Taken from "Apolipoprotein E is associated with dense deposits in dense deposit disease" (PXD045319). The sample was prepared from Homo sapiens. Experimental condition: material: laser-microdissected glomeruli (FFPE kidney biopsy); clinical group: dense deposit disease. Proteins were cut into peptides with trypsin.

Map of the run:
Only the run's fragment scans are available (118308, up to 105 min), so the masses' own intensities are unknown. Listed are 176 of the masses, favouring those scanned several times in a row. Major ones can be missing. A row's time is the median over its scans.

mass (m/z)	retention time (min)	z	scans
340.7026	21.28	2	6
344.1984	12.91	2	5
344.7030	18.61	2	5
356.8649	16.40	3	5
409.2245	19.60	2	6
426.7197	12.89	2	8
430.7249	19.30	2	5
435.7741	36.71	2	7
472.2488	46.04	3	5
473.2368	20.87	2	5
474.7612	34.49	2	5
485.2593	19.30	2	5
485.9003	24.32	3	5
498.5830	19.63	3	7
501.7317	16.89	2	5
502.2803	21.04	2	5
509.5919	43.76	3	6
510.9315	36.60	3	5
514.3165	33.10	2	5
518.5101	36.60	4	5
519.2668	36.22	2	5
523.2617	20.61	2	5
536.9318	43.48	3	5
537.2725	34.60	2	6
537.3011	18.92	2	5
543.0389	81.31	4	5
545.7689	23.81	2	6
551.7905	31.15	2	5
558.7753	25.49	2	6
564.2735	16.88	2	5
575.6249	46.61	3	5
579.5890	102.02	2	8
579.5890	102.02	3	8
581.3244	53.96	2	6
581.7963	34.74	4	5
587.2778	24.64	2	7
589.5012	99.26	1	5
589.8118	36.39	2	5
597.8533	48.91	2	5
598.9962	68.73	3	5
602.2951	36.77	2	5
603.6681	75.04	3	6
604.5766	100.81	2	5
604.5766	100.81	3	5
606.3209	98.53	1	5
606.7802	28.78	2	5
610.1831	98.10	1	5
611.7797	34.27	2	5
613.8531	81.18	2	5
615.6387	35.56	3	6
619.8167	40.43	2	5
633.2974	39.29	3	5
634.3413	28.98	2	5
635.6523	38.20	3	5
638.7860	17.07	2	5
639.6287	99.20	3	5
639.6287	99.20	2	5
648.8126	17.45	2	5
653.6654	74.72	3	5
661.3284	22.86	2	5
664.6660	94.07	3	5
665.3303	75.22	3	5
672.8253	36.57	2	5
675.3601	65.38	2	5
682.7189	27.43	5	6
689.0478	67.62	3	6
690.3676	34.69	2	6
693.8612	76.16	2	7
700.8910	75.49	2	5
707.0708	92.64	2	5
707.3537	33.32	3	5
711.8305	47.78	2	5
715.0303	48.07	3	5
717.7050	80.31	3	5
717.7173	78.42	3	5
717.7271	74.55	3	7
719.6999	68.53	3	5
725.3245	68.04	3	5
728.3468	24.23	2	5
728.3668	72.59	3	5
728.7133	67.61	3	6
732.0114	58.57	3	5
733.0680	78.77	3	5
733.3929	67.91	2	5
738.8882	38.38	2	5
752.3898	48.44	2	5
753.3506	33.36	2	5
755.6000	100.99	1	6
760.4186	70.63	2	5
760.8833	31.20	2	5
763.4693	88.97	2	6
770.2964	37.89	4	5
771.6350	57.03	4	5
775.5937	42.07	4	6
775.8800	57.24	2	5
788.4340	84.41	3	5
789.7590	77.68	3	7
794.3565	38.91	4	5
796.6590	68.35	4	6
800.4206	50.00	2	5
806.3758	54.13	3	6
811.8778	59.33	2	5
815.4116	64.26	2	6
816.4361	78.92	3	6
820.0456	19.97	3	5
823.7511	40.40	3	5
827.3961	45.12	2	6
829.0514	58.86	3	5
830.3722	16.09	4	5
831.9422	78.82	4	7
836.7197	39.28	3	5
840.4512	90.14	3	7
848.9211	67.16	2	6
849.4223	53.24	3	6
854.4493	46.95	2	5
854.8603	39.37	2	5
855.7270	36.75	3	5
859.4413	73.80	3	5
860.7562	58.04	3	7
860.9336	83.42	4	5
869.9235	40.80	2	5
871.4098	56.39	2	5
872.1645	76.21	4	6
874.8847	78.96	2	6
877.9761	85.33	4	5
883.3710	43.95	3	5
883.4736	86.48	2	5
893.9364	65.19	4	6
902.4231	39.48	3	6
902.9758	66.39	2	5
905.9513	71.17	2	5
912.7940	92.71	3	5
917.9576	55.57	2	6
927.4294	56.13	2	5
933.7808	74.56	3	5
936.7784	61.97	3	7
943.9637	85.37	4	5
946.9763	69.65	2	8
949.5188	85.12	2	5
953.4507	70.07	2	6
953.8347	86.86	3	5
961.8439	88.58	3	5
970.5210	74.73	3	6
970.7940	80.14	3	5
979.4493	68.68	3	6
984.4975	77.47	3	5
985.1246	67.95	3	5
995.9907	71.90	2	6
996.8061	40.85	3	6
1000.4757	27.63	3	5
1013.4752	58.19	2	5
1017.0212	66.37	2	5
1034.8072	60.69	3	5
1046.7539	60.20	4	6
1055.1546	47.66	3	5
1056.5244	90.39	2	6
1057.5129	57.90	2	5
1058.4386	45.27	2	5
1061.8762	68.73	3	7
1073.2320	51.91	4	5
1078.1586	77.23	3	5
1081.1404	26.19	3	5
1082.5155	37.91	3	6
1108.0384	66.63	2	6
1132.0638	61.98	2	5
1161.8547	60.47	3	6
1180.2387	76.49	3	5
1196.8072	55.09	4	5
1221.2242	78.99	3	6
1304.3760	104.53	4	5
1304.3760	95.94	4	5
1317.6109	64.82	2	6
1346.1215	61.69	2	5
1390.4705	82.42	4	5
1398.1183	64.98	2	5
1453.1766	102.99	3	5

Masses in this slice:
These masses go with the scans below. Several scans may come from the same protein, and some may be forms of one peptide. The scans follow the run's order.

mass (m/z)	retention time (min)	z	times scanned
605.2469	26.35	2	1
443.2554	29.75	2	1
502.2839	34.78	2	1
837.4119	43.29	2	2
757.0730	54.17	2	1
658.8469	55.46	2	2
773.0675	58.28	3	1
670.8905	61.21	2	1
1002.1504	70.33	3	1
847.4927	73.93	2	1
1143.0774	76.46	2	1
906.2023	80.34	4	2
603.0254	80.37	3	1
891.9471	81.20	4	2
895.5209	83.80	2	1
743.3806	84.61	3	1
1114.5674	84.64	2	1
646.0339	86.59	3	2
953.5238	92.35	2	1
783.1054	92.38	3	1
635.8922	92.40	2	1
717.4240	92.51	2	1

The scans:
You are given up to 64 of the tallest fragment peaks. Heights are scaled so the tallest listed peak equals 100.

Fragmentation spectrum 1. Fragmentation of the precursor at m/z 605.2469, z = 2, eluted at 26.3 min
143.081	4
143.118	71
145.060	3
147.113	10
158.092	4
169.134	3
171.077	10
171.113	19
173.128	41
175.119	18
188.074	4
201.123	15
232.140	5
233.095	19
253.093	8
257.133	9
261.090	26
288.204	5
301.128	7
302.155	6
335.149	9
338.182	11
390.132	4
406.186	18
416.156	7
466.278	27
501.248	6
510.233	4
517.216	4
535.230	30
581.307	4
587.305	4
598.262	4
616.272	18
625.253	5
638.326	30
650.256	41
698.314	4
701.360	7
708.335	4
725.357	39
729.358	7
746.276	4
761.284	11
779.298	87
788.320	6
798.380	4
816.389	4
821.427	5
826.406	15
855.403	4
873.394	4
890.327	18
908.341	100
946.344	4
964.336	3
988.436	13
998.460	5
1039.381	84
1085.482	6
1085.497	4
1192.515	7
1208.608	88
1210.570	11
Ranking:
* GIMEEDEACGR	99%
Source protein: Junction plakoglobin (JUP, P14923)
Peak identities: 908.34 -> y8, 779.30 -> y7, 1039.38 -> y9, 143.12 -> a2, 650.26 -> y6, 535.23 -> y5, 261.09 -> int ME, 171.11 -> b2, 233.10 -> int ME-CO, 890.33 -> y8-H2O, 175.12 -> y1, 406.19 -> y4, 761.28 -> y7-H2O, 335.15 -> y3, 302.16 -> b3, 232.14 -> y2, 158.09 -> y1-NH3, 390.13 -> int MEE, 517.22 -> y5-H2O

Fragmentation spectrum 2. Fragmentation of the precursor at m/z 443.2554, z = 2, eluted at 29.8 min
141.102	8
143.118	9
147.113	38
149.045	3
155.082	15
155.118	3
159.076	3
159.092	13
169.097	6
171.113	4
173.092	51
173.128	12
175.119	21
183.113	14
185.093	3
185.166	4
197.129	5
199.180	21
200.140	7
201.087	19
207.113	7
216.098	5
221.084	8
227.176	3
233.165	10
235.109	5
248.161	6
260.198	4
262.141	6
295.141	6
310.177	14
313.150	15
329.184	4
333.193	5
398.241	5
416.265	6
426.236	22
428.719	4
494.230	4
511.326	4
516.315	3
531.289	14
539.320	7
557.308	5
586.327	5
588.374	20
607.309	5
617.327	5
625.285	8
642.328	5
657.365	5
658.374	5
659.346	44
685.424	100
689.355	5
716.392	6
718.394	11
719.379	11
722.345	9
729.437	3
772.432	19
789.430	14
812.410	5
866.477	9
Ranking:
* AEPSQLLK	90%
Source protein: Junction plakoglobin (JUP, P14923)
Peak identities: 685.42 -> y6, 173.09 -> a2, 147.11 -> y1, 426.24 -> int PSQL, 588.37 -> y5, 201.09 -> b2, 313.15 -> int PSQ, 539.32 -> int PSQLL, 295.14 -> int PSQ-H2O, 260.20 -> y2, 329.18 -> int SQL

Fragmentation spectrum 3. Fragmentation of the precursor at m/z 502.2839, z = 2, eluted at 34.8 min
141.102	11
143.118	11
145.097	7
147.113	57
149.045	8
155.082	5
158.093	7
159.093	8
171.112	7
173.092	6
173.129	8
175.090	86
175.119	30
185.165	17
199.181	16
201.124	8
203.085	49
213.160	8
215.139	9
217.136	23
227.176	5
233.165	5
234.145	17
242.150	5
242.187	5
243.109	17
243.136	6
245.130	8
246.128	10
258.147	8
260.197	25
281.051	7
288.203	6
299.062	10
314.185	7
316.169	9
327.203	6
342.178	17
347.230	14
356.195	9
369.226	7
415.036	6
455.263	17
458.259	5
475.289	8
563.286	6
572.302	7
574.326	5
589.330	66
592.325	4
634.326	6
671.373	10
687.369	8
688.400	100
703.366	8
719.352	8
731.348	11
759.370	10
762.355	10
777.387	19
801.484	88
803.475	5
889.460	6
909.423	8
Ranking:
* AMIVNQLSK	99%
Source protein: Junction plakoglobin (JUP, P14923)
Peak identities: 688.40 -> y6, 801.48 -> y7, 175.09 -> a2, 589.33 -> y5, 147.11 -> y1, 203.09 -> b2, 217.14 -> int MI-CO, 185.17 -> int IV-CO, 342.18 -> int VNQ, 243.11 -> int NQ, 234.15 -> y2, 455.26 -> int IVNQ, 347.23 -> y3, 671.37 -> y6-NH3, 316.17 -> b3, 356.20 -> int NQL, 173.13 -> int LS-CO, 213.16 -> int IV, 201.12 -> int LS, 245.13 -> int MI, 475.29 -> y4, 572.30 -> y5-NH3, 327.20 -> int IVN, 458.26 -> y4-NH3, 242.15 -> int QL

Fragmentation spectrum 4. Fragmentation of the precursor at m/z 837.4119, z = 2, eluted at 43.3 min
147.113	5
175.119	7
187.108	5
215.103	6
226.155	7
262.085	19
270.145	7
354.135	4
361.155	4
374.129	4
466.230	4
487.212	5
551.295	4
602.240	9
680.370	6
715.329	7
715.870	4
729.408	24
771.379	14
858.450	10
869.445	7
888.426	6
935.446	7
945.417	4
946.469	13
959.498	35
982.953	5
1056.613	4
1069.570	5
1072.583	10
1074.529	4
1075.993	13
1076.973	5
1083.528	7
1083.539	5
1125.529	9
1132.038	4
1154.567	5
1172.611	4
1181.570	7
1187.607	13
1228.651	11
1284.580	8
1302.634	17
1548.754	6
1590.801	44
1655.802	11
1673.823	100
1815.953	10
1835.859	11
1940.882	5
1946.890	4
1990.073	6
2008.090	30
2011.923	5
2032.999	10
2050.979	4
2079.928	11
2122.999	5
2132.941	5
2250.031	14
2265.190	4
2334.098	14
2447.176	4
Ranking:
* AGDKDDITEPAVCALR	99%
Source protein: Junction plakoglobin (JUP, P14923)
Peak identities: 1673.82 -> parent, 959.50 -> y9, 729.41 -> y7, 1302.63 -> y12, 1187.61 -> y11, 858.45 -> y8, 1072.58 -> y10, 602.24 -> b6, 715.33 -> b7, 175.12 -> y1, 487.21 -> b5, 945.42 -> b9, 715.87 -> y13++

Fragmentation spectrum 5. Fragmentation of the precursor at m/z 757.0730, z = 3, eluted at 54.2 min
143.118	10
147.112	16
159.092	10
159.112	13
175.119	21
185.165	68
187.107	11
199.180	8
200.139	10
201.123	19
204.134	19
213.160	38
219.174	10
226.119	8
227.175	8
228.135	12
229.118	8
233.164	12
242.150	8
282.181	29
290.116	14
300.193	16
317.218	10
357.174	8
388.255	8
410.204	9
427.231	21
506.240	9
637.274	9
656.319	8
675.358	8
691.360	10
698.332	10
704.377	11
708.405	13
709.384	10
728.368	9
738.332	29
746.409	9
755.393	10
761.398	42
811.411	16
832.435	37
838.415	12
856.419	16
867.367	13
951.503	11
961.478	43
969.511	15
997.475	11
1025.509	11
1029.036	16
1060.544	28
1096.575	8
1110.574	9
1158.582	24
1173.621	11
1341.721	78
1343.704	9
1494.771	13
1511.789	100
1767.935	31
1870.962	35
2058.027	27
Ranking:
* VLSVCPSNKPAIVEAGGMQALGK	99%
Source protein: Junction plakoglobin (JUP, P14923)
Peak identities: 1341.72 -> y14, 185.17 -> a2, 961.48 -> y10, 761.40 -> y8, 213.16 -> b2, 832.44 -> y9, 1870.96 -> y19, 1767.94 -> y18, 282.18 -> b3-H2O, 1060.54 -> y11, 427.23 -> int PSNK, 201.12 -> int LS, 204.13 -> y2, 1029.04 -> y21++, 147.11 -> y1, 300.19 -> b3, 290.12 -> int SVC, 159.11 -> y3++, 1173.62 -> y12, 187.11 -> y2-NH3, 704.38 -> y7, 317.22 -> y3, 388.26 -> y4, 357.17 -> int VEAG, 1096.58 -> b11, 242.15 -> int ALG, 229.12 -> int VE

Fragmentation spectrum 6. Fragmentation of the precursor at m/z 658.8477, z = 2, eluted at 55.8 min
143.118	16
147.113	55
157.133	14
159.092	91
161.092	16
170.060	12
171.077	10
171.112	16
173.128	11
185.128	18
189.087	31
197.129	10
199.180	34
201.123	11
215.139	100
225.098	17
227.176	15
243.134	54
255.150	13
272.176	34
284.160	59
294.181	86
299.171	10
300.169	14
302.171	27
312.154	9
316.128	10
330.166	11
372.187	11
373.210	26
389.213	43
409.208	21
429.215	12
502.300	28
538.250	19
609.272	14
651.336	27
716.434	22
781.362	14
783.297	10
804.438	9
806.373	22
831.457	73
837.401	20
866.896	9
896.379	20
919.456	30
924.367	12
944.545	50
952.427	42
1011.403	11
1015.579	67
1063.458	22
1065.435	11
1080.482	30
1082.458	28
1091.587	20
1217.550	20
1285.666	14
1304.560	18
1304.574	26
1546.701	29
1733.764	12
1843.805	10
Ranking:
* VAAGVLCELAQDK	65%
Source protein: Junction plakoglobin (JUP, P14923) (or a close relative), if the peptide is right
Peak identities: 147.11 -> y1, 919.46 -> y8, 806.37 -> y7, 143.12 -> a2, 171.11 -> b2, 372.19 -> y3-H2O, 299.17 -> b4

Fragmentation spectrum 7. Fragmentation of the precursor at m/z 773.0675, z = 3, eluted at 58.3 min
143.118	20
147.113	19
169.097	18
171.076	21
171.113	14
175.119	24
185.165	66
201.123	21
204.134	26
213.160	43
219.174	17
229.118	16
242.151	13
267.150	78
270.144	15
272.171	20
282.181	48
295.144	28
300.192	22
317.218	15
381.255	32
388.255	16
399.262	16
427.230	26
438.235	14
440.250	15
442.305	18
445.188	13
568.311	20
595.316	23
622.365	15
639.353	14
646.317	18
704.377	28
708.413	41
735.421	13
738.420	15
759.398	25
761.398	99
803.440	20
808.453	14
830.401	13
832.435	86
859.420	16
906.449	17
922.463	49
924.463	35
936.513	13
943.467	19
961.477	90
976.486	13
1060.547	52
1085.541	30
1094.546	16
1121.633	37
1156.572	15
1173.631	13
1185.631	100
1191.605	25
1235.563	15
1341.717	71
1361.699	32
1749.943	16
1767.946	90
Compared with scan 5, the neutral mass is about 47.98 Da heavier. Recurring here: scan 5's y7, y8, y9, y10, y11, y12, y14 and y18.
Ranking:
* VLSVC(triox)PSNKPAIVEAGGMQALGK	75%
Source protein: Junction plakoglobin (JUP, P14923), if the peptide is right
Peak identities: 761.40 -> y8, 1767.95 -> y18, 961.48 -> y10, 832.44 -> y9, 1341.72 -> y14, 185.17 -> a2, 1060.55 -> y11, 282.18 -> b3-H2O, 213.16 -> b2, 704.38 -> y7, 204.13 -> y2, 427.23 -> int PSNK, 595.32 -> int PSNKPA, 300.19 -> b3, 201.12 -> int LS, 143.12 -> int LG-CO, 943.47 -> y10-H2O, 147.11 -> y1, 169.10 -> int PA, 1749.94 -> y18-H2O, 399.26 -> b4, 388.26 -> y4, 229.12 -> int VE, 317.22 -> y3, 171.11 -> int LG, 1173.63 -> y12, 976.49 -> b9, 242.15 -> int ALG

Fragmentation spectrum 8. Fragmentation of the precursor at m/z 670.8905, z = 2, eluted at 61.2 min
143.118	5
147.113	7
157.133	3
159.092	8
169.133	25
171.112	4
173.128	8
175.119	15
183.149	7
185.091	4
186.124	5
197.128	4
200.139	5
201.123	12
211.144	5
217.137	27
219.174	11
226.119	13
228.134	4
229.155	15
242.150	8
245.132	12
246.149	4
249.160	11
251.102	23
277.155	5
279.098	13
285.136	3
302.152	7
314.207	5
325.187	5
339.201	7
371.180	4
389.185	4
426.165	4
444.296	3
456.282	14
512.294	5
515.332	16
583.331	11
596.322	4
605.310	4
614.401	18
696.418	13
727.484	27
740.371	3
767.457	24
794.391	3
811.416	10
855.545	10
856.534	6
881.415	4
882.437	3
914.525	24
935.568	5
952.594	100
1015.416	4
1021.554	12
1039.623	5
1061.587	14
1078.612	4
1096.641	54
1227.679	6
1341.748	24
Ranking:
* LMGSPQLVAAVVR	99%
Source protein: Junction plakoglobin (JUP, P14923)
Peak identities: 952.59 -> y9, 1096.64 -> y11, 727.48 -> y7, 217.14 -> a2, 614.40 -> y6, 515.33 -> y5, 175.12 -> y1, 226.12 -> int PQ, 245.13 -> b2, 855.55 -> y8, 242.15 -> int QL, 302.15 -> b3, 339.20 -> int PQL, 1227.68 -> y12, 143.12 -> int VA-CO, 1039.62 -> y10, 935.57 -> y9-NH3, 185.09 -> int SP, 371.18 -> b4-H2O, 389.19 -> b4, 171.11 -> int VA, 444.30 -> y4

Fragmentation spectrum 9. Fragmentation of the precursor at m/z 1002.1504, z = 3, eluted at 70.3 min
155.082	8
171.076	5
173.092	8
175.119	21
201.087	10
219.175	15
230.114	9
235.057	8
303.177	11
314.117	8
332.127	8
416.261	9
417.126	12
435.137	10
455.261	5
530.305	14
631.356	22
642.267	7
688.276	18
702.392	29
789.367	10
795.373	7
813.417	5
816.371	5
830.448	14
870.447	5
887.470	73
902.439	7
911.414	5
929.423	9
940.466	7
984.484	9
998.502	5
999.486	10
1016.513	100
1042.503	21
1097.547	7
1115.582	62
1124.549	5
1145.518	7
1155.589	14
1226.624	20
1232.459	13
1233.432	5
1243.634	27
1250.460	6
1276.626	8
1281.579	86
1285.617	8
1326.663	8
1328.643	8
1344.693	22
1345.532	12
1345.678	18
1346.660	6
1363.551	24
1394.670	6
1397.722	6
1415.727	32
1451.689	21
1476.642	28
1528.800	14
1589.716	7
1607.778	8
Ranking:
* EAMCPGVSGEDSSLLLATQVEGQATNLQR	99%
Source protein: Junction plakoglobin (JUP, P14923)
Peak identities: 1016.51 -> y9, 887.47 -> y8, 1115.58 -> y10, 1415.73 -> y13, 702.39 -> y6, 1476.64 -> b15, 1243.63 -> y11, 1363.55 -> b14, 631.36 -> y5, 1344.69 -> y12, 175.12 -> y1, 1226.62 -> y11-NH3, 688.28 -> b7, 530.31 -> y4, 830.45 -> y7, 1528.80 -> y14, 1232.46 -> b13-H2O, 1345.53 -> b14-H2O, 417.13 -> b4-H2O, 303.18 -> y2, 201.09 -> b2, 999.49 -> y9-NH3, 435.14 -> b4, 230.11 -> int TQ, 416.26 -> y3, 314.12 -> b3-H2O, 1326.66 -> y12-H2O, 1328.64 -> y26-NH3++, 235.06 -> int MC, 332.13 -> b3, 173.09 -> a2, 155.08 -> int PG, 1589.72 -> b16, 1250.46 -> b13, 1397.72 -> y13-H2O, 998.50 -> y9-H2O, 870.45 -> y8-NH3, 813.42 -> y7-NH3

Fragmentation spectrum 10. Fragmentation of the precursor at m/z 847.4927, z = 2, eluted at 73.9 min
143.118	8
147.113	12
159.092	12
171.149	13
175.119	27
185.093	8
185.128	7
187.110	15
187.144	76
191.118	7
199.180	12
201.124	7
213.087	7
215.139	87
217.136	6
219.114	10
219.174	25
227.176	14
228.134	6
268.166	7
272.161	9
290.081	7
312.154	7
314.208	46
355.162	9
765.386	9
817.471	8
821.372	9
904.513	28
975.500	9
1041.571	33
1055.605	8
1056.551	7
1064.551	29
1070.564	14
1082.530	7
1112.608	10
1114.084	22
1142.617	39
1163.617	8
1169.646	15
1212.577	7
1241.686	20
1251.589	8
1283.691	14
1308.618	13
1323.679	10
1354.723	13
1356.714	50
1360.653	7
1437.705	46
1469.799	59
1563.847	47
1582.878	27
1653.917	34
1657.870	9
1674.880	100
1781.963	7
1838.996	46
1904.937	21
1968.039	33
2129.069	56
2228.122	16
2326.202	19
Ranking:
* IILANGGPQALVQIMR	90%
Source protein: Junction plakoglobin (JUP, P14923)
Peak identities: 175.12 -> y1, 1169.65 -> y11, 227.18 -> b2, 1283.69 -> y12, 1354.72 -> y13, 199.18 -> a2, 1055.61 -> y9

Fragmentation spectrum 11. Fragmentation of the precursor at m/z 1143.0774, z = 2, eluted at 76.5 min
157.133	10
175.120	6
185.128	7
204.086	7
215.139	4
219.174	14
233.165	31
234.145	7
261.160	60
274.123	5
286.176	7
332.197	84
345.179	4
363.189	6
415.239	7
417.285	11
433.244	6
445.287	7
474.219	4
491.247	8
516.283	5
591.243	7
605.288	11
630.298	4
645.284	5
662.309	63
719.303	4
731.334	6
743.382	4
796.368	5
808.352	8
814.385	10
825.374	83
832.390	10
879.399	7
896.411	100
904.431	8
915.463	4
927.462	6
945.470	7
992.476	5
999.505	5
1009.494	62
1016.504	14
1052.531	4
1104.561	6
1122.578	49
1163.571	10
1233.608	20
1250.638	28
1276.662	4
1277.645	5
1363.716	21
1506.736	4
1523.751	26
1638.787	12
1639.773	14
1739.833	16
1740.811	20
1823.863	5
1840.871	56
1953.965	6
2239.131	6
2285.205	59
Ranking:
* FLAITTDC(cam)LQLLAYGNQESK	50%
* FLAITTDC(cam)LQILAYGNQESK	50%
I/L variants: identical fragment masses.
Source protein: Junction plakoglobin (JUP, P14923) (or a close relative)
Peak identities under the best match: 896.41 -> y8, 332.20 -> b3, 825.37 -> y7, 662.31 -> y6, 1009.49 -> y9, 261.16 -> b2, 1840.87 -> y16, 1122.58 -> y10, 233.17 -> a2, 1250.64 -> y11, 1523.75 -> y13, 1363.72 -> y12, 1233.61 -> y11-NH3, 1739.83 -> y15, 1638.79 -> y14, 605.29 -> y5, 1163.57 -> b10, 157.13 -> int LA-CO, 904.43 -> b8-H2O, 491.25 -> y4, 808.35 -> y7-NH3, 286.18 -> int AIT, 234.15 -> y2, 185.13 -> int LA, 363.19 -> y3, 1953.97 -> y17, 1104.56 -> y10-H2O, 992.48 -> y9-NH3, 645.28 -> y6-NH3, 1823.86 -> y16-NH3, 274.12 -> int C(cam)L, 1506.74 -> y13-NH3, 345.18 -> y3-H2O, 215.14 -> int IT, 1276.66 -> b11, 474.22 -> y4-NH3

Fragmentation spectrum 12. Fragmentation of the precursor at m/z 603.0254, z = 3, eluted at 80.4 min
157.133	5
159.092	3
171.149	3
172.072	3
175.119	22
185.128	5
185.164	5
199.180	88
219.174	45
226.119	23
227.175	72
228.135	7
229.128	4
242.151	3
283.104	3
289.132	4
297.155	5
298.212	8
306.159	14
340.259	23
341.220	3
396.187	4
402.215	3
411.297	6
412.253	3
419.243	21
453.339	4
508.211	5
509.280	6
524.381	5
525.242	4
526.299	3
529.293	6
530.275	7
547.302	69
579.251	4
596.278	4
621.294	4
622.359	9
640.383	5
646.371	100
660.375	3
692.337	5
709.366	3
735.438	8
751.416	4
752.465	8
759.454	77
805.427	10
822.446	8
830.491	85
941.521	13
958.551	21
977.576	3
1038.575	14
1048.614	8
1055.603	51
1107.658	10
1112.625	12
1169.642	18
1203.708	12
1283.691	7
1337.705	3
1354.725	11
Relative to scan 10, the neutral mass is about 113.08 Da heavier. The peaks in common include that scan's b2, y1, y9, y11, y12 and y13.
Ranking:
* LIILANGGPQALVQIMR	99%
Source protein: Junction plakoglobin (JUP, P14923)
Peak identities: 646.37 -> y5, 199.18 -> a2, 830.49 -> y7, 759.45 -> y6, 227.18 -> b2, 547.30 -> y4, 1055.60 -> y9, 340.26 -> b3, 226.12 -> int PQ, 175.12 -> y1, 958.55 -> y8, 419.24 -> y3, 1169.64 -> y11, 1038.58 -> y9-NH3, 306.16 -> y2, 941.52 -> y8-NH3, 1112.63 -> y10, 1354.73 -> y13, 735.44 -> b8-NH3, 298.21 -> int ILA, 752.47 -> b8, 1048.61 -> b11, 1283.69 -> y12, 228.14 -> int VQ, 530.28 -> y4-NH3, 529.29 -> y4-H2O, 411.30 -> int IILA, 524.38 -> b5, 157.13 -> int LA-CO, 185.13 -> int LA, 297.16 -> int PQA, 289.13 -> y2-NH3, 453.34 -> b4, 242.15 -> int QI, 341.22 -> int LVQ, 402.22 -> y3-NH3, 977.58 -> b10, 172.07 -> int NG, 412.25 -> int ILAN, 1337.71 -> y13-NH3

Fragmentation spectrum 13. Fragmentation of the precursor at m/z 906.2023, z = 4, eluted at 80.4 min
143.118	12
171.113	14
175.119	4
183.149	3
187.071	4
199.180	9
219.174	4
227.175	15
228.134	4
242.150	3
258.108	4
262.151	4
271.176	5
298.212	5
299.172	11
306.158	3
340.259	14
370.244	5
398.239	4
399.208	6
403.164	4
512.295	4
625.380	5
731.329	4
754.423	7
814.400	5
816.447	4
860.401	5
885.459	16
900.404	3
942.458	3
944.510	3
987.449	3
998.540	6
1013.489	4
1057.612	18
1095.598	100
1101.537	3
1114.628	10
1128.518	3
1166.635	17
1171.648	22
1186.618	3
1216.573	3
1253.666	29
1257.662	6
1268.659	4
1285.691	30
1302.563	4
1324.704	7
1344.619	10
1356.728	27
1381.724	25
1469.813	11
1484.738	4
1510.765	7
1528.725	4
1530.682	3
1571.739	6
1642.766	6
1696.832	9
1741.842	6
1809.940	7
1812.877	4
Ranking:
* VAAGVLC(cam)ELAQDKEAADAIDAEGASAPLMELLHSR	99%
Source protein: Junction plakoglobin (JUP, P14923)
Peak identities: 1095.60 -> y9, 1253.67 -> y11, 1381.72 -> y13, 1166.64 -> y10, 885.46 -> y7, 227.18 -> int LL, 171.11 -> b2, 143.12 -> a2, 299.17 -> b4, 1696.83 -> y16, 199.18 -> int LL-CO, 754.42 -> y6, 1324.70 -> y12, 1510.77 -> y14, 998.54 -> y8, 399.21 -> y3, 1741.84 -> b17, 370.24 -> a5, 271.18 -> a4, 625.38 -> y5, 512.30 -> y4, 175.12 -> y1, 403.16 -> int LC(cam)E, 228.13 -> int AGV, 398.24 -> b5, 258.11 -> int AAD, 1812.88 -> b18, 262.15 -> y2, 1484.74 -> b14, 187.07 -> int AD, 242.15 -> b3

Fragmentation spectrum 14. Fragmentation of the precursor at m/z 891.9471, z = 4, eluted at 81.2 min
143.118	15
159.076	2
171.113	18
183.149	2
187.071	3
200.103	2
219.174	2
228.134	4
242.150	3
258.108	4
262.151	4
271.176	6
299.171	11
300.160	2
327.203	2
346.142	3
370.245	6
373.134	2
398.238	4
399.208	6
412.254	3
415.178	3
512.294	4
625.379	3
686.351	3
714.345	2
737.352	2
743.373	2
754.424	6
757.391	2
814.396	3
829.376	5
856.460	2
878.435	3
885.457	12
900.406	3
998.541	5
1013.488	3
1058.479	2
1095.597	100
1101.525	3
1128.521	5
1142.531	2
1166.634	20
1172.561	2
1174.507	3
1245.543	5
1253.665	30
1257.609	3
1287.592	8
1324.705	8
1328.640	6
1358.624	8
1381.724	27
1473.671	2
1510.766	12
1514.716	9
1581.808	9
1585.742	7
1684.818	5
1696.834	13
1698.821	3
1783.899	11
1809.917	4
Compared with scan 13, this peptide measures about 57.02 Da lighter. Shared peaks include scan 13's y8, y9, y10, y11, y12, y13, y14 and y16. Shifted by that mass: that scan's b17 to 1684.82.
Ranking:
* VAAGVLCELAQDKEAADAIDAEGASAPLMELLHSR	99%
Source protein: Junction plakoglobin (JUP, P14923)
Peak identities: 1095.60 -> y9, 1253.67 -> y11, 1381.72 -> y13, 1166.63 -> y10, 171.11 -> b2, 143.12 -> a2, 1696.83 -> y16, 1510.77 -> y14, 885.46 -> y7, 299.17 -> b4, 1581.81 -> y15, 1324.71 -> y12, 271.18 -> a4, 399.21 -> y3, 370.25 -> a5, 754.42 -> y6, 1684.82 -> b17, 998.54 -> y8, 398.24 -> b5, 512.29 -> y4, 262.15 -> y2, 228.13 -> int AGV, 258.11 -> int AAD, 1809.92 -> y17, 187.07 -> int AD, 242.15 -> b3, 625.38 -> y5, 878.44 -> b18++, 346.14 -> int LCE, 200.10 -> int AQ, 159.08 -> int AS, 856.46 -> b9, 743.37 -> b8, 373.13 -> int DAEG

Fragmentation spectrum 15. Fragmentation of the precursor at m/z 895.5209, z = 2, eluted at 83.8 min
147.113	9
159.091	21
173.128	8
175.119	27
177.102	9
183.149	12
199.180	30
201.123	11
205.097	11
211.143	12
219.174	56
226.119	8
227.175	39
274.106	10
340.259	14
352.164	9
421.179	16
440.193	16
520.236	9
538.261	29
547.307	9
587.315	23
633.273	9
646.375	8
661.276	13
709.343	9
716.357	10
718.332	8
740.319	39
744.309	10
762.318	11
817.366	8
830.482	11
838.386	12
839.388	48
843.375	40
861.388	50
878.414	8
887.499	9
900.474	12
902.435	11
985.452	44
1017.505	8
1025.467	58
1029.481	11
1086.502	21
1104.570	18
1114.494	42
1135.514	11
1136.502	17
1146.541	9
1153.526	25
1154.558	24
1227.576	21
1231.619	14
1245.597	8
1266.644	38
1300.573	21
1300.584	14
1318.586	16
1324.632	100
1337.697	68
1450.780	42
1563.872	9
Ranking:
* LIILAN(-nh3)GGPQALVQIMR	45%
* LIILANGGPQ(-nh3)ALVQIMR	25%
The site of the modification is ambiguous.
Source protein: Junction plakoglobin (JUP, P14923), if the peptide is right
Peak identities under the best match: 1337.70 -> y13, 1450.78 -> y14, 227.18 -> b2, 1266.64 -> y12, 199.18 -> a2, 175.12 -> y1, 340.26 -> b3, 830.48 -> y7, 547.31 -> y4, 1563.87 -> y15, 646.38 -> y5

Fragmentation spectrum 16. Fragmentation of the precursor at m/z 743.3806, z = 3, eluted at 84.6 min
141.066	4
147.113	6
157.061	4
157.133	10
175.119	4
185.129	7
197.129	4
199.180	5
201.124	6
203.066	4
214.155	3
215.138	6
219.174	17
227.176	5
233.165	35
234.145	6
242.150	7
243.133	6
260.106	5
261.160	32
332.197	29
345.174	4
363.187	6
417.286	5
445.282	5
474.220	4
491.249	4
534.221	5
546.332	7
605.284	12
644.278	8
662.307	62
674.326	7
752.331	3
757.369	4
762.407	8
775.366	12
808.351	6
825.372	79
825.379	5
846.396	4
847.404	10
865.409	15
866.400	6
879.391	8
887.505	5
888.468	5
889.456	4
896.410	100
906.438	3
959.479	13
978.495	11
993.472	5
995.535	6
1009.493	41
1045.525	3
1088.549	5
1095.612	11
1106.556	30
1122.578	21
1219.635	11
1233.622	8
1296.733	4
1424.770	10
Ranking:
* FLAITTDCLQLLAYGNQESK	50%
* FLAITTDCLQILAYGNQESK	50%
I/L variants: identical fragment masses.
Source protein: Junction plakoglobin (JUP, P14923) (or a close relative)
Peak identities under the best match: 896.41 -> y8, 825.37 -> y7, 662.31 -> y6, 1009.49 -> y9, 233.17 -> a2, 261.16 -> b2, 1106.56 -> b10, 332.20 -> b3, 1122.58 -> y10, 865.41 -> b8, 605.28 -> y5, 1219.64 -> b11, 978.50 -> b9, 847.40 -> b8-H2O, 157.13 -> int LA-CO, 762.41 -> b7, 1233.62 -> y11-NH3, 879.39 -> y8-NH3, 242.15 -> int LQ, 546.33 -> b5, 185.13 -> int LA, 147.11 -> y1, 234.15 -> y2, 363.19 -> y3, 808.35 -> y7-NH3, 215.14 -> int IT, 417.29 -> a4, 1088.55 -> b10-H2O, 445.28 -> b4, 227.18 -> int LL, 199.18 -> int LL-CO, 474.22 -> y4-NH3, 345.17 -> y3-H2O, 197.13 -> int IT-H2O, 491.25 -> y4, 214.16 -> int LQ-CO

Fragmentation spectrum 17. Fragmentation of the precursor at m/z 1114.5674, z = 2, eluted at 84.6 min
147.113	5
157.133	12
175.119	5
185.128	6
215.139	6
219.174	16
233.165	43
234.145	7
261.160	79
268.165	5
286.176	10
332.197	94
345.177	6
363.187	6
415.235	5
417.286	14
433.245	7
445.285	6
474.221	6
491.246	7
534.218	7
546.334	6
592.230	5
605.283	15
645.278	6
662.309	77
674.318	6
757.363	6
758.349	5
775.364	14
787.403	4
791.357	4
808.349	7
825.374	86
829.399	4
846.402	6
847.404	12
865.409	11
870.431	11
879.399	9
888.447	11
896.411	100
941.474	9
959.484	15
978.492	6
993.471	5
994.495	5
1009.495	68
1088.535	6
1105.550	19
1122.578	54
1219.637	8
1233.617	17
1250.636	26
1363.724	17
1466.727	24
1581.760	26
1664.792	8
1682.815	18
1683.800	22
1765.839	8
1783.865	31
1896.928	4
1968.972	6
Ranking:
* FLAITTDCLQLLAYGNQESK	50%
* FLAITTDCLQILAYGNQESK	50%
I/L variants: identical fragment masses.
Source protein: Junction plakoglobin (JUP, P14923) (or a close relative)
Peak identities under the best match: 896.41 -> y8, 332.20 -> b3, 825.37 -> y7, 261.16 -> b2, 662.31 -> y6, 1009.50 -> y9, 1122.58 -> y10, 233.17 -> a2, 1783.87 -> y16, 1581.76 -> y14, 1250.64 -> y11, 1466.73 -> y13, 1105.55 -> parent-H2O++, 1682.82 -> y15, 1233.62 -> y11-NH3, 1363.72 -> y12, 605.28 -> y5, 417.29 -> a4, 847.40 -> b8-H2O, 157.13 -> int LA-CO, 865.41 -> b8, 286.18 -> int AIT, 1219.64 -> b11, 1664.79 -> y15-H2O, 1765.84 -> y16-H2O, 491.25 -> y4, 808.35 -> y7-NH3, 234.15 -> y2, 345.18 -> y3-H2O, 978.49 -> b9, 645.28 -> y6-NH3, 445.29 -> b4, 185.13 -> int LA, 215.14 -> int IT, 546.33 -> b5, 363.19 -> y3, 1088.54 -> b10-H2O, 474.22 -> y4-NH3, 147.11 -> y1, 268.17 -> int AIT-H2O, 1896.93 -> y17

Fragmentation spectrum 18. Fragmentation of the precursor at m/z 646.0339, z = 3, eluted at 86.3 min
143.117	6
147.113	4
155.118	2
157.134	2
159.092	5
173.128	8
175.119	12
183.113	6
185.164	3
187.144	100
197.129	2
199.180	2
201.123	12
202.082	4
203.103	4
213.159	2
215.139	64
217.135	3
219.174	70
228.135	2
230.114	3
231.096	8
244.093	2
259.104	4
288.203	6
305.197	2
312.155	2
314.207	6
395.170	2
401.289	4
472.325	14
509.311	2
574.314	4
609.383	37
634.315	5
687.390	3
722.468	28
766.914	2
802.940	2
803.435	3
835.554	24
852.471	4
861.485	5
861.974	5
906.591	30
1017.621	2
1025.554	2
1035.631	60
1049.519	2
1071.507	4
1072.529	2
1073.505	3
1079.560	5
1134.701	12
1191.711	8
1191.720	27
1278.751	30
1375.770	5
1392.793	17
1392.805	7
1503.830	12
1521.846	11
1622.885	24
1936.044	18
Ranking:
* TLVTQ(deam)NSGVEALIHAILR	85%
* TLVTQN(deam)SGVEALIHAILR	10%
The site of the modification is ambiguous.
Source protein: Junction plakoglobin (JUP, P14923)
Peak identities under the best match: 187.14 -> a2, 215.14 -> b2, 1035.63 -> y9, 609.38 -> y5, 906.59 -> y8, 1278.75 -> y12, 722.47 -> y6, 1191.72 -> y11, 835.55 -> y7, 1622.89 -> y15, 1392.79 -> y13, 472.33 -> y4, 1503.83 -> y14-H2O, 201.12 -> int VT, 175.12 -> y1, 1134.70 -> y10, 1521.85 -> y14, 173.13 -> int VT-CO, 231.10 -> int TQ(deam), 314.21 -> b3, 288.20 -> y2, 183.11 -> int VT-H2O, 1375.77 -> y13-NH3, 861.49 -> y16++, 202.08 -> int NS, 203.10 -> int TQ(deam)-CO, 401.29 -> y3, 259.10 -> int NSG, 852.47 -> y16-H2O++, 185.16 -> int LV-CO, 803.44 -> y15-NH3++, 197.13 -> b2-H2O, 802.94 -> y15-H2O++, 244.09 -> int Q(deam)N, 509.31 -> y9-H2O++, 213.16 -> int LV, 1017.62 -> y9-H2O, 305.20 -> y5++

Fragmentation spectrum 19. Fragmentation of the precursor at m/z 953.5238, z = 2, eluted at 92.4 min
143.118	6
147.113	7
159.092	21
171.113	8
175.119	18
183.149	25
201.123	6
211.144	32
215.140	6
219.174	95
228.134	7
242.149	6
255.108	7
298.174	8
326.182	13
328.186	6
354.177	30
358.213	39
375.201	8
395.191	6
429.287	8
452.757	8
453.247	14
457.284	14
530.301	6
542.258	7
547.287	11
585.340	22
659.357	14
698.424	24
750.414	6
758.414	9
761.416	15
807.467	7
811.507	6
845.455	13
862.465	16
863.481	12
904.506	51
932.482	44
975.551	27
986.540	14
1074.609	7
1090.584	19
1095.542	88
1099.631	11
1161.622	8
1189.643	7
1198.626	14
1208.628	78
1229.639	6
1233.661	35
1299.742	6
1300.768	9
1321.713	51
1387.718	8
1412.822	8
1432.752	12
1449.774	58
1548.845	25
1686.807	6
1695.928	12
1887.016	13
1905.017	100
Ranking:
* PLFVQLLYSSVENIQR	99%
Source protein: Junction plakoglobin (JUP, P14923)
Peak identities: 1095.54 -> y9, 1208.63 -> y10, 1449.77 -> y12, 1321.71 -> y11, 932.48 -> y8, 358.21 -> b3, 211.14 -> b2, 183.15 -> a2, 1548.85 -> y13, 698.42 -> b6, 585.34 -> b5, 175.12 -> y1, 659.36 -> y5, 457.28 -> b4, 845.46 -> y7, 1695.93 -> y14, 1432.75 -> y12-NH3, 758.41 -> y6, 375.20 -> int FVQ, 429.29 -> a4, 228.13 -> int VQ, 811.51 -> b7, 530.30 -> y4, 242.15 -> int QL

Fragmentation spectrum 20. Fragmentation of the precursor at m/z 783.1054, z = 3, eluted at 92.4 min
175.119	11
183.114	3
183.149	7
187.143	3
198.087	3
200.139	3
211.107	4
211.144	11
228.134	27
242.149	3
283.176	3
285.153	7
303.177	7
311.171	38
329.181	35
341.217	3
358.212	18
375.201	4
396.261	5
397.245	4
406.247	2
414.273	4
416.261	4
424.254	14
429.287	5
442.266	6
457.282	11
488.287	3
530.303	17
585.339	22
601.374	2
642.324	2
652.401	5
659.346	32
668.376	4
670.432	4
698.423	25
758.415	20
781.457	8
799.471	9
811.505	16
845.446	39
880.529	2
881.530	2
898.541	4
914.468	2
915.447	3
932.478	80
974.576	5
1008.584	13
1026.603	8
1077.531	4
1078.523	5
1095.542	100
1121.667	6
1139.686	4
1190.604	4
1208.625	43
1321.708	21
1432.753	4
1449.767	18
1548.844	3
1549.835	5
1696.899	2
Compared with scan 19, the neutral mass is about 441.26 Da heavier. Recurring here: that scan's y6, y7, y8, y9, y10, y11, y12 and y13. Moved by the same mass: that scan's b2 to 652.40 (b6 here), b3 to 799.47 (b7 here), b4 to 898.54 (b8 here), b5 to 1026.60 (b9 here), b6 to 1139.69 (b10 here).
Ranking:
* LNTIPLFVQLLYSSVENIQR	99%
Source protein: Junction plakoglobin (JUP, P14923)
Peak identities: 1095.54 -> y9, 932.48 -> y8, 1208.63 -> y10, 845.45 -> y7, 311.17 -> b3-H2O, 329.18 -> b3, 659.35 -> y5, 228.13 -> b2, 698.42 -> int PLFVQL, 585.34 -> int PLFVQ, 1321.71 -> y11, 758.42 -> y6, 358.21 -> int PLF, 1449.77 -> y12, 530.30 -> y4, 424.25 -> b4-H2O, 1008.58 -> b9-H2O, 211.14 -> int IP, 175.12 -> y1, 457.28 -> int PLFV, 799.47 -> b7, 1026.60 -> b9, 781.46 -> b7-H2O, 303.18 -> y2, 183.15 -> int IP-CO, 1121.67 -> b10-H2O, 442.27 -> b4, 1078.52 -> y9-NH3, 652.40 -> b6, 1549.84 -> y13 M+1, 375.20 -> int FVQ, 1190.60 -> y10-H2O, 416.26 -> y3, 414.27 -> a4, 1077.53 -> y9-H2O, 1432.75 -> y12-NH3, 211.11 -> b2-NH3, 898.54 -> b8, 1139.69 -> b10, 1548.84 -> y13, 341.22 -> int VQL, 915.45 -> y8-NH3, 488.29 -> int LFVQ, 242.15 -> int QL, 200.14 -> a2, 914.47 -> y8-H2O, 881.53 -> b8-H2O M+1, 880.53 -> b8-H2O, 642.32 -> y5-NH3

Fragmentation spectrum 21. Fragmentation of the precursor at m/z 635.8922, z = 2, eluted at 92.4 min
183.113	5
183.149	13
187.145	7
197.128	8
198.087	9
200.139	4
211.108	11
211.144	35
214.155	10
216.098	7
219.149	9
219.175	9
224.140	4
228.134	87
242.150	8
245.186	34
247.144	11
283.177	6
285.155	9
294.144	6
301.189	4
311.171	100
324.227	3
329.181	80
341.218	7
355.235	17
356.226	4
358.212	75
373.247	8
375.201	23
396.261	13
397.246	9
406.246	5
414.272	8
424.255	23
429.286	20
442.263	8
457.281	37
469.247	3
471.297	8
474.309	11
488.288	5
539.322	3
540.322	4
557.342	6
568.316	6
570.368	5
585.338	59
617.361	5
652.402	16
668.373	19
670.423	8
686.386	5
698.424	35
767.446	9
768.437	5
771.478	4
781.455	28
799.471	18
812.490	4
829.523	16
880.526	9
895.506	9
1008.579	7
Relative to scan 20, this peptide measures about 1076.52 Da lighter. Recurring here: scan 20's b2, b3, b4, b6 and b7. Shifted by that mass: that scan's y11 to 245.19 (y2 here), y12 to 373.25 (y3 here).
Ranking:
* LNTIPLFVQLL	99%
Source protein: Junction plakoglobin (JUP, P14923) (or a close relative)
Peak identities: 311.17 -> b3-H2O, 228.13 -> b2, 329.18 -> b3, 358.21 -> int PLF, 585.34 -> int PLFVQ, 457.28 -> int PLFV, 698.42 -> int PLFVQL, 211.14 -> int IP, 245.19 -> y2, 781.46 -> b7-H2O, 424.26 -> b4-H2O, 375.20 -> int FVQ, 799.47 -> b7, 355.24 -> y3-H2O, 829.52 -> y7, 652.40 -> b6, 183.15 -> int IP-CO, 247.14 -> int FV, 211.11 -> b2-NH3, 214.16 -> int QL-CO, 198.09 -> int NT-H2O, 880.53 -> b8-H2O, 219.15 -> int FV-CO, 242.15 -> int QL, 373.25 -> y3, 442.26 -> b4, 471.30 -> int IPLF, 414.27 -> a4, 1008.58 -> b9-H2O, 216.10 -> int NT, 341.22 -> int VQL, 488.29 -> int LFVQ, 771.48 -> a7, 301.19 -> a3, 200.14 -> a2, 812.49 -> y7-NH3, 324.23 -> int IPL, 539.32 -> b5

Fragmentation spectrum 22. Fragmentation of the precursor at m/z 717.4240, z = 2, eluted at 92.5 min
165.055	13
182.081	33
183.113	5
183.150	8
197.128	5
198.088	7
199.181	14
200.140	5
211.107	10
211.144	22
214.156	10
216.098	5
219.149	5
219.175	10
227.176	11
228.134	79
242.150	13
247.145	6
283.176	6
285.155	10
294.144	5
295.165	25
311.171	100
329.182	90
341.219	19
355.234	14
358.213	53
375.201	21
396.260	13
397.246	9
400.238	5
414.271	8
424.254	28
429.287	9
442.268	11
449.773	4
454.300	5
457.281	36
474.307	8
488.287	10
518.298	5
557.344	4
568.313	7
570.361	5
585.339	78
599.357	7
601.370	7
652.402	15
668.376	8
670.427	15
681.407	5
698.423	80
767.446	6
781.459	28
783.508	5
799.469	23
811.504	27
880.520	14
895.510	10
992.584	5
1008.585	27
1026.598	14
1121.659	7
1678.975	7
Against scan 21, this peptide measures about 163.06 Da heavier. Recurring here: scan 21's b2, b3, b4, b6 and b7. Moved by the same mass: scan 21's y7 to 992.58 (y8 here).
Ranking:
* LNTIPLFVQLLY	99%
Source protein: Junction plakoglobin (JUP, P14923) (or a close relative)
Peak identities: 311.17 -> b3-H2O, 329.18 -> b3, 698.42 -> int PLFVQL, 228.13 -> b2, 585.34 -> int PLFVQ, 358.21 -> int PLF, 457.28 -> int PLFV, 182.08 -> y1, 424.25 -> b4-H2O, 781.46 -> b7-H2O, 1008.59 -> b9-H2O, 295.17 -> y2, 799.47 -> b7, 211.14 -> int IP, 375.20 -> int FVQ, 341.22 -> int VQL, 652.40 -> b6, 880.52 -> b8-H2O, 1026.60 -> b9, 355.23 -> int QLL, 199.18 -> int LL-CO, 242.15 -> int QL, 442.27 -> b4, 227.18 -> int LL, 211.11 -> b2-NH3, 488.29 -> int LFVQ, 214.16 -> int QL-CO, 183.15 -> int IP-CO, 414.27 -> a4, 198.09 -> int NT-H2O, 1121.66 -> b10-H2O, 247.15 -> int FV, 219.15 -> int FV-CO, 518.30 -> y4-H2O, 992.58 -> y8, 216.10 -> int NT, 200.14 -> a2, 454.30 -> int VQLL

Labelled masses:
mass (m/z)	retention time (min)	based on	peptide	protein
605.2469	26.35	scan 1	GIMEEDEACGR	JUP
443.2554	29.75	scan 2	AEPSQLLK	JUP
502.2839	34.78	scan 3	AMIVNQLSK	JUP
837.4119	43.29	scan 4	AGDKDDITEPAVCALR	JUP
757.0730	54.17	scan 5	VLSVCPSNKPAIVEAGGMQALGK	JUP
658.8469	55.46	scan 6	VAAGVLCELAQDK (uncertain)	JUP (or a close relative), if the peptide is right
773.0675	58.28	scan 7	VLSVC(triox)PSNKPAIVEAGGMQALGK (uncertain)	JUP, if the peptide is right
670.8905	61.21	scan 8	LMGSPQLVAAVVR	JUP
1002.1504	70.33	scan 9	EAMCPGVSGEDSSLLLATQVEGQATNLQR	JUP
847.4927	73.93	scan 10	IILANGGPQALVQIMR	JUP
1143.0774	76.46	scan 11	FLAITTDC(cam)LQLLAYGNQESK (I or L uncertain)	JUP (or a close relative)
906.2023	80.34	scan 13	VAAGVLC(cam)ELAQDKEAADAIDAEGASAPLMELLHSR	JUP
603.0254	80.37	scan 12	LIILANGGPQALVQIMR	JUP
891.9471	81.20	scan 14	VAAGVLCELAQDKEAADAIDAEGASAPLMELLHSR	JUP
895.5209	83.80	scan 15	LIILAN(-nh3)GGPQALVQIMR (only a guess)	JUP, if the peptide is right
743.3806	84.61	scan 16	FLAITTDCLQLLAYGNQESK (I or L uncertain)	JUP (or a close relative)
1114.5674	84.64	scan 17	FLAITTDCLQLLAYGNQESK (I or L uncertain)	JUP (or a close relative)
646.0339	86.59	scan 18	TLVTQ(deam)NSGVEALIHAILR (site uncertain)	JUP
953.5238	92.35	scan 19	PLFVQLLYSSVENIQR	JUP
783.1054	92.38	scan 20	LNTIPLFVQLLYSSVENIQR	JUP
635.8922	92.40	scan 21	LNTIPLFVQLL	JUP (or a close relative)
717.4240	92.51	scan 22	LNTIPLFVQLLY	JUP (or a close relative)

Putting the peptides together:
- Scans 1, 2, 3, 4, 5, 8, 9, 10, 11, 12, 13, 14, 16, 17, 18, 19, 20, 21 and 22: 16 peptides of Junction plakoglobin (JUP, P14923). These scans cover residues 41-51, 87-115, 117-124, 163-171, 179-191, 284-320, 337-359, 427-460 and 583-637 of its 745 residues. 3 of the peptides could also come from a close relative. Scans 6, 7 and 15 may belong here too.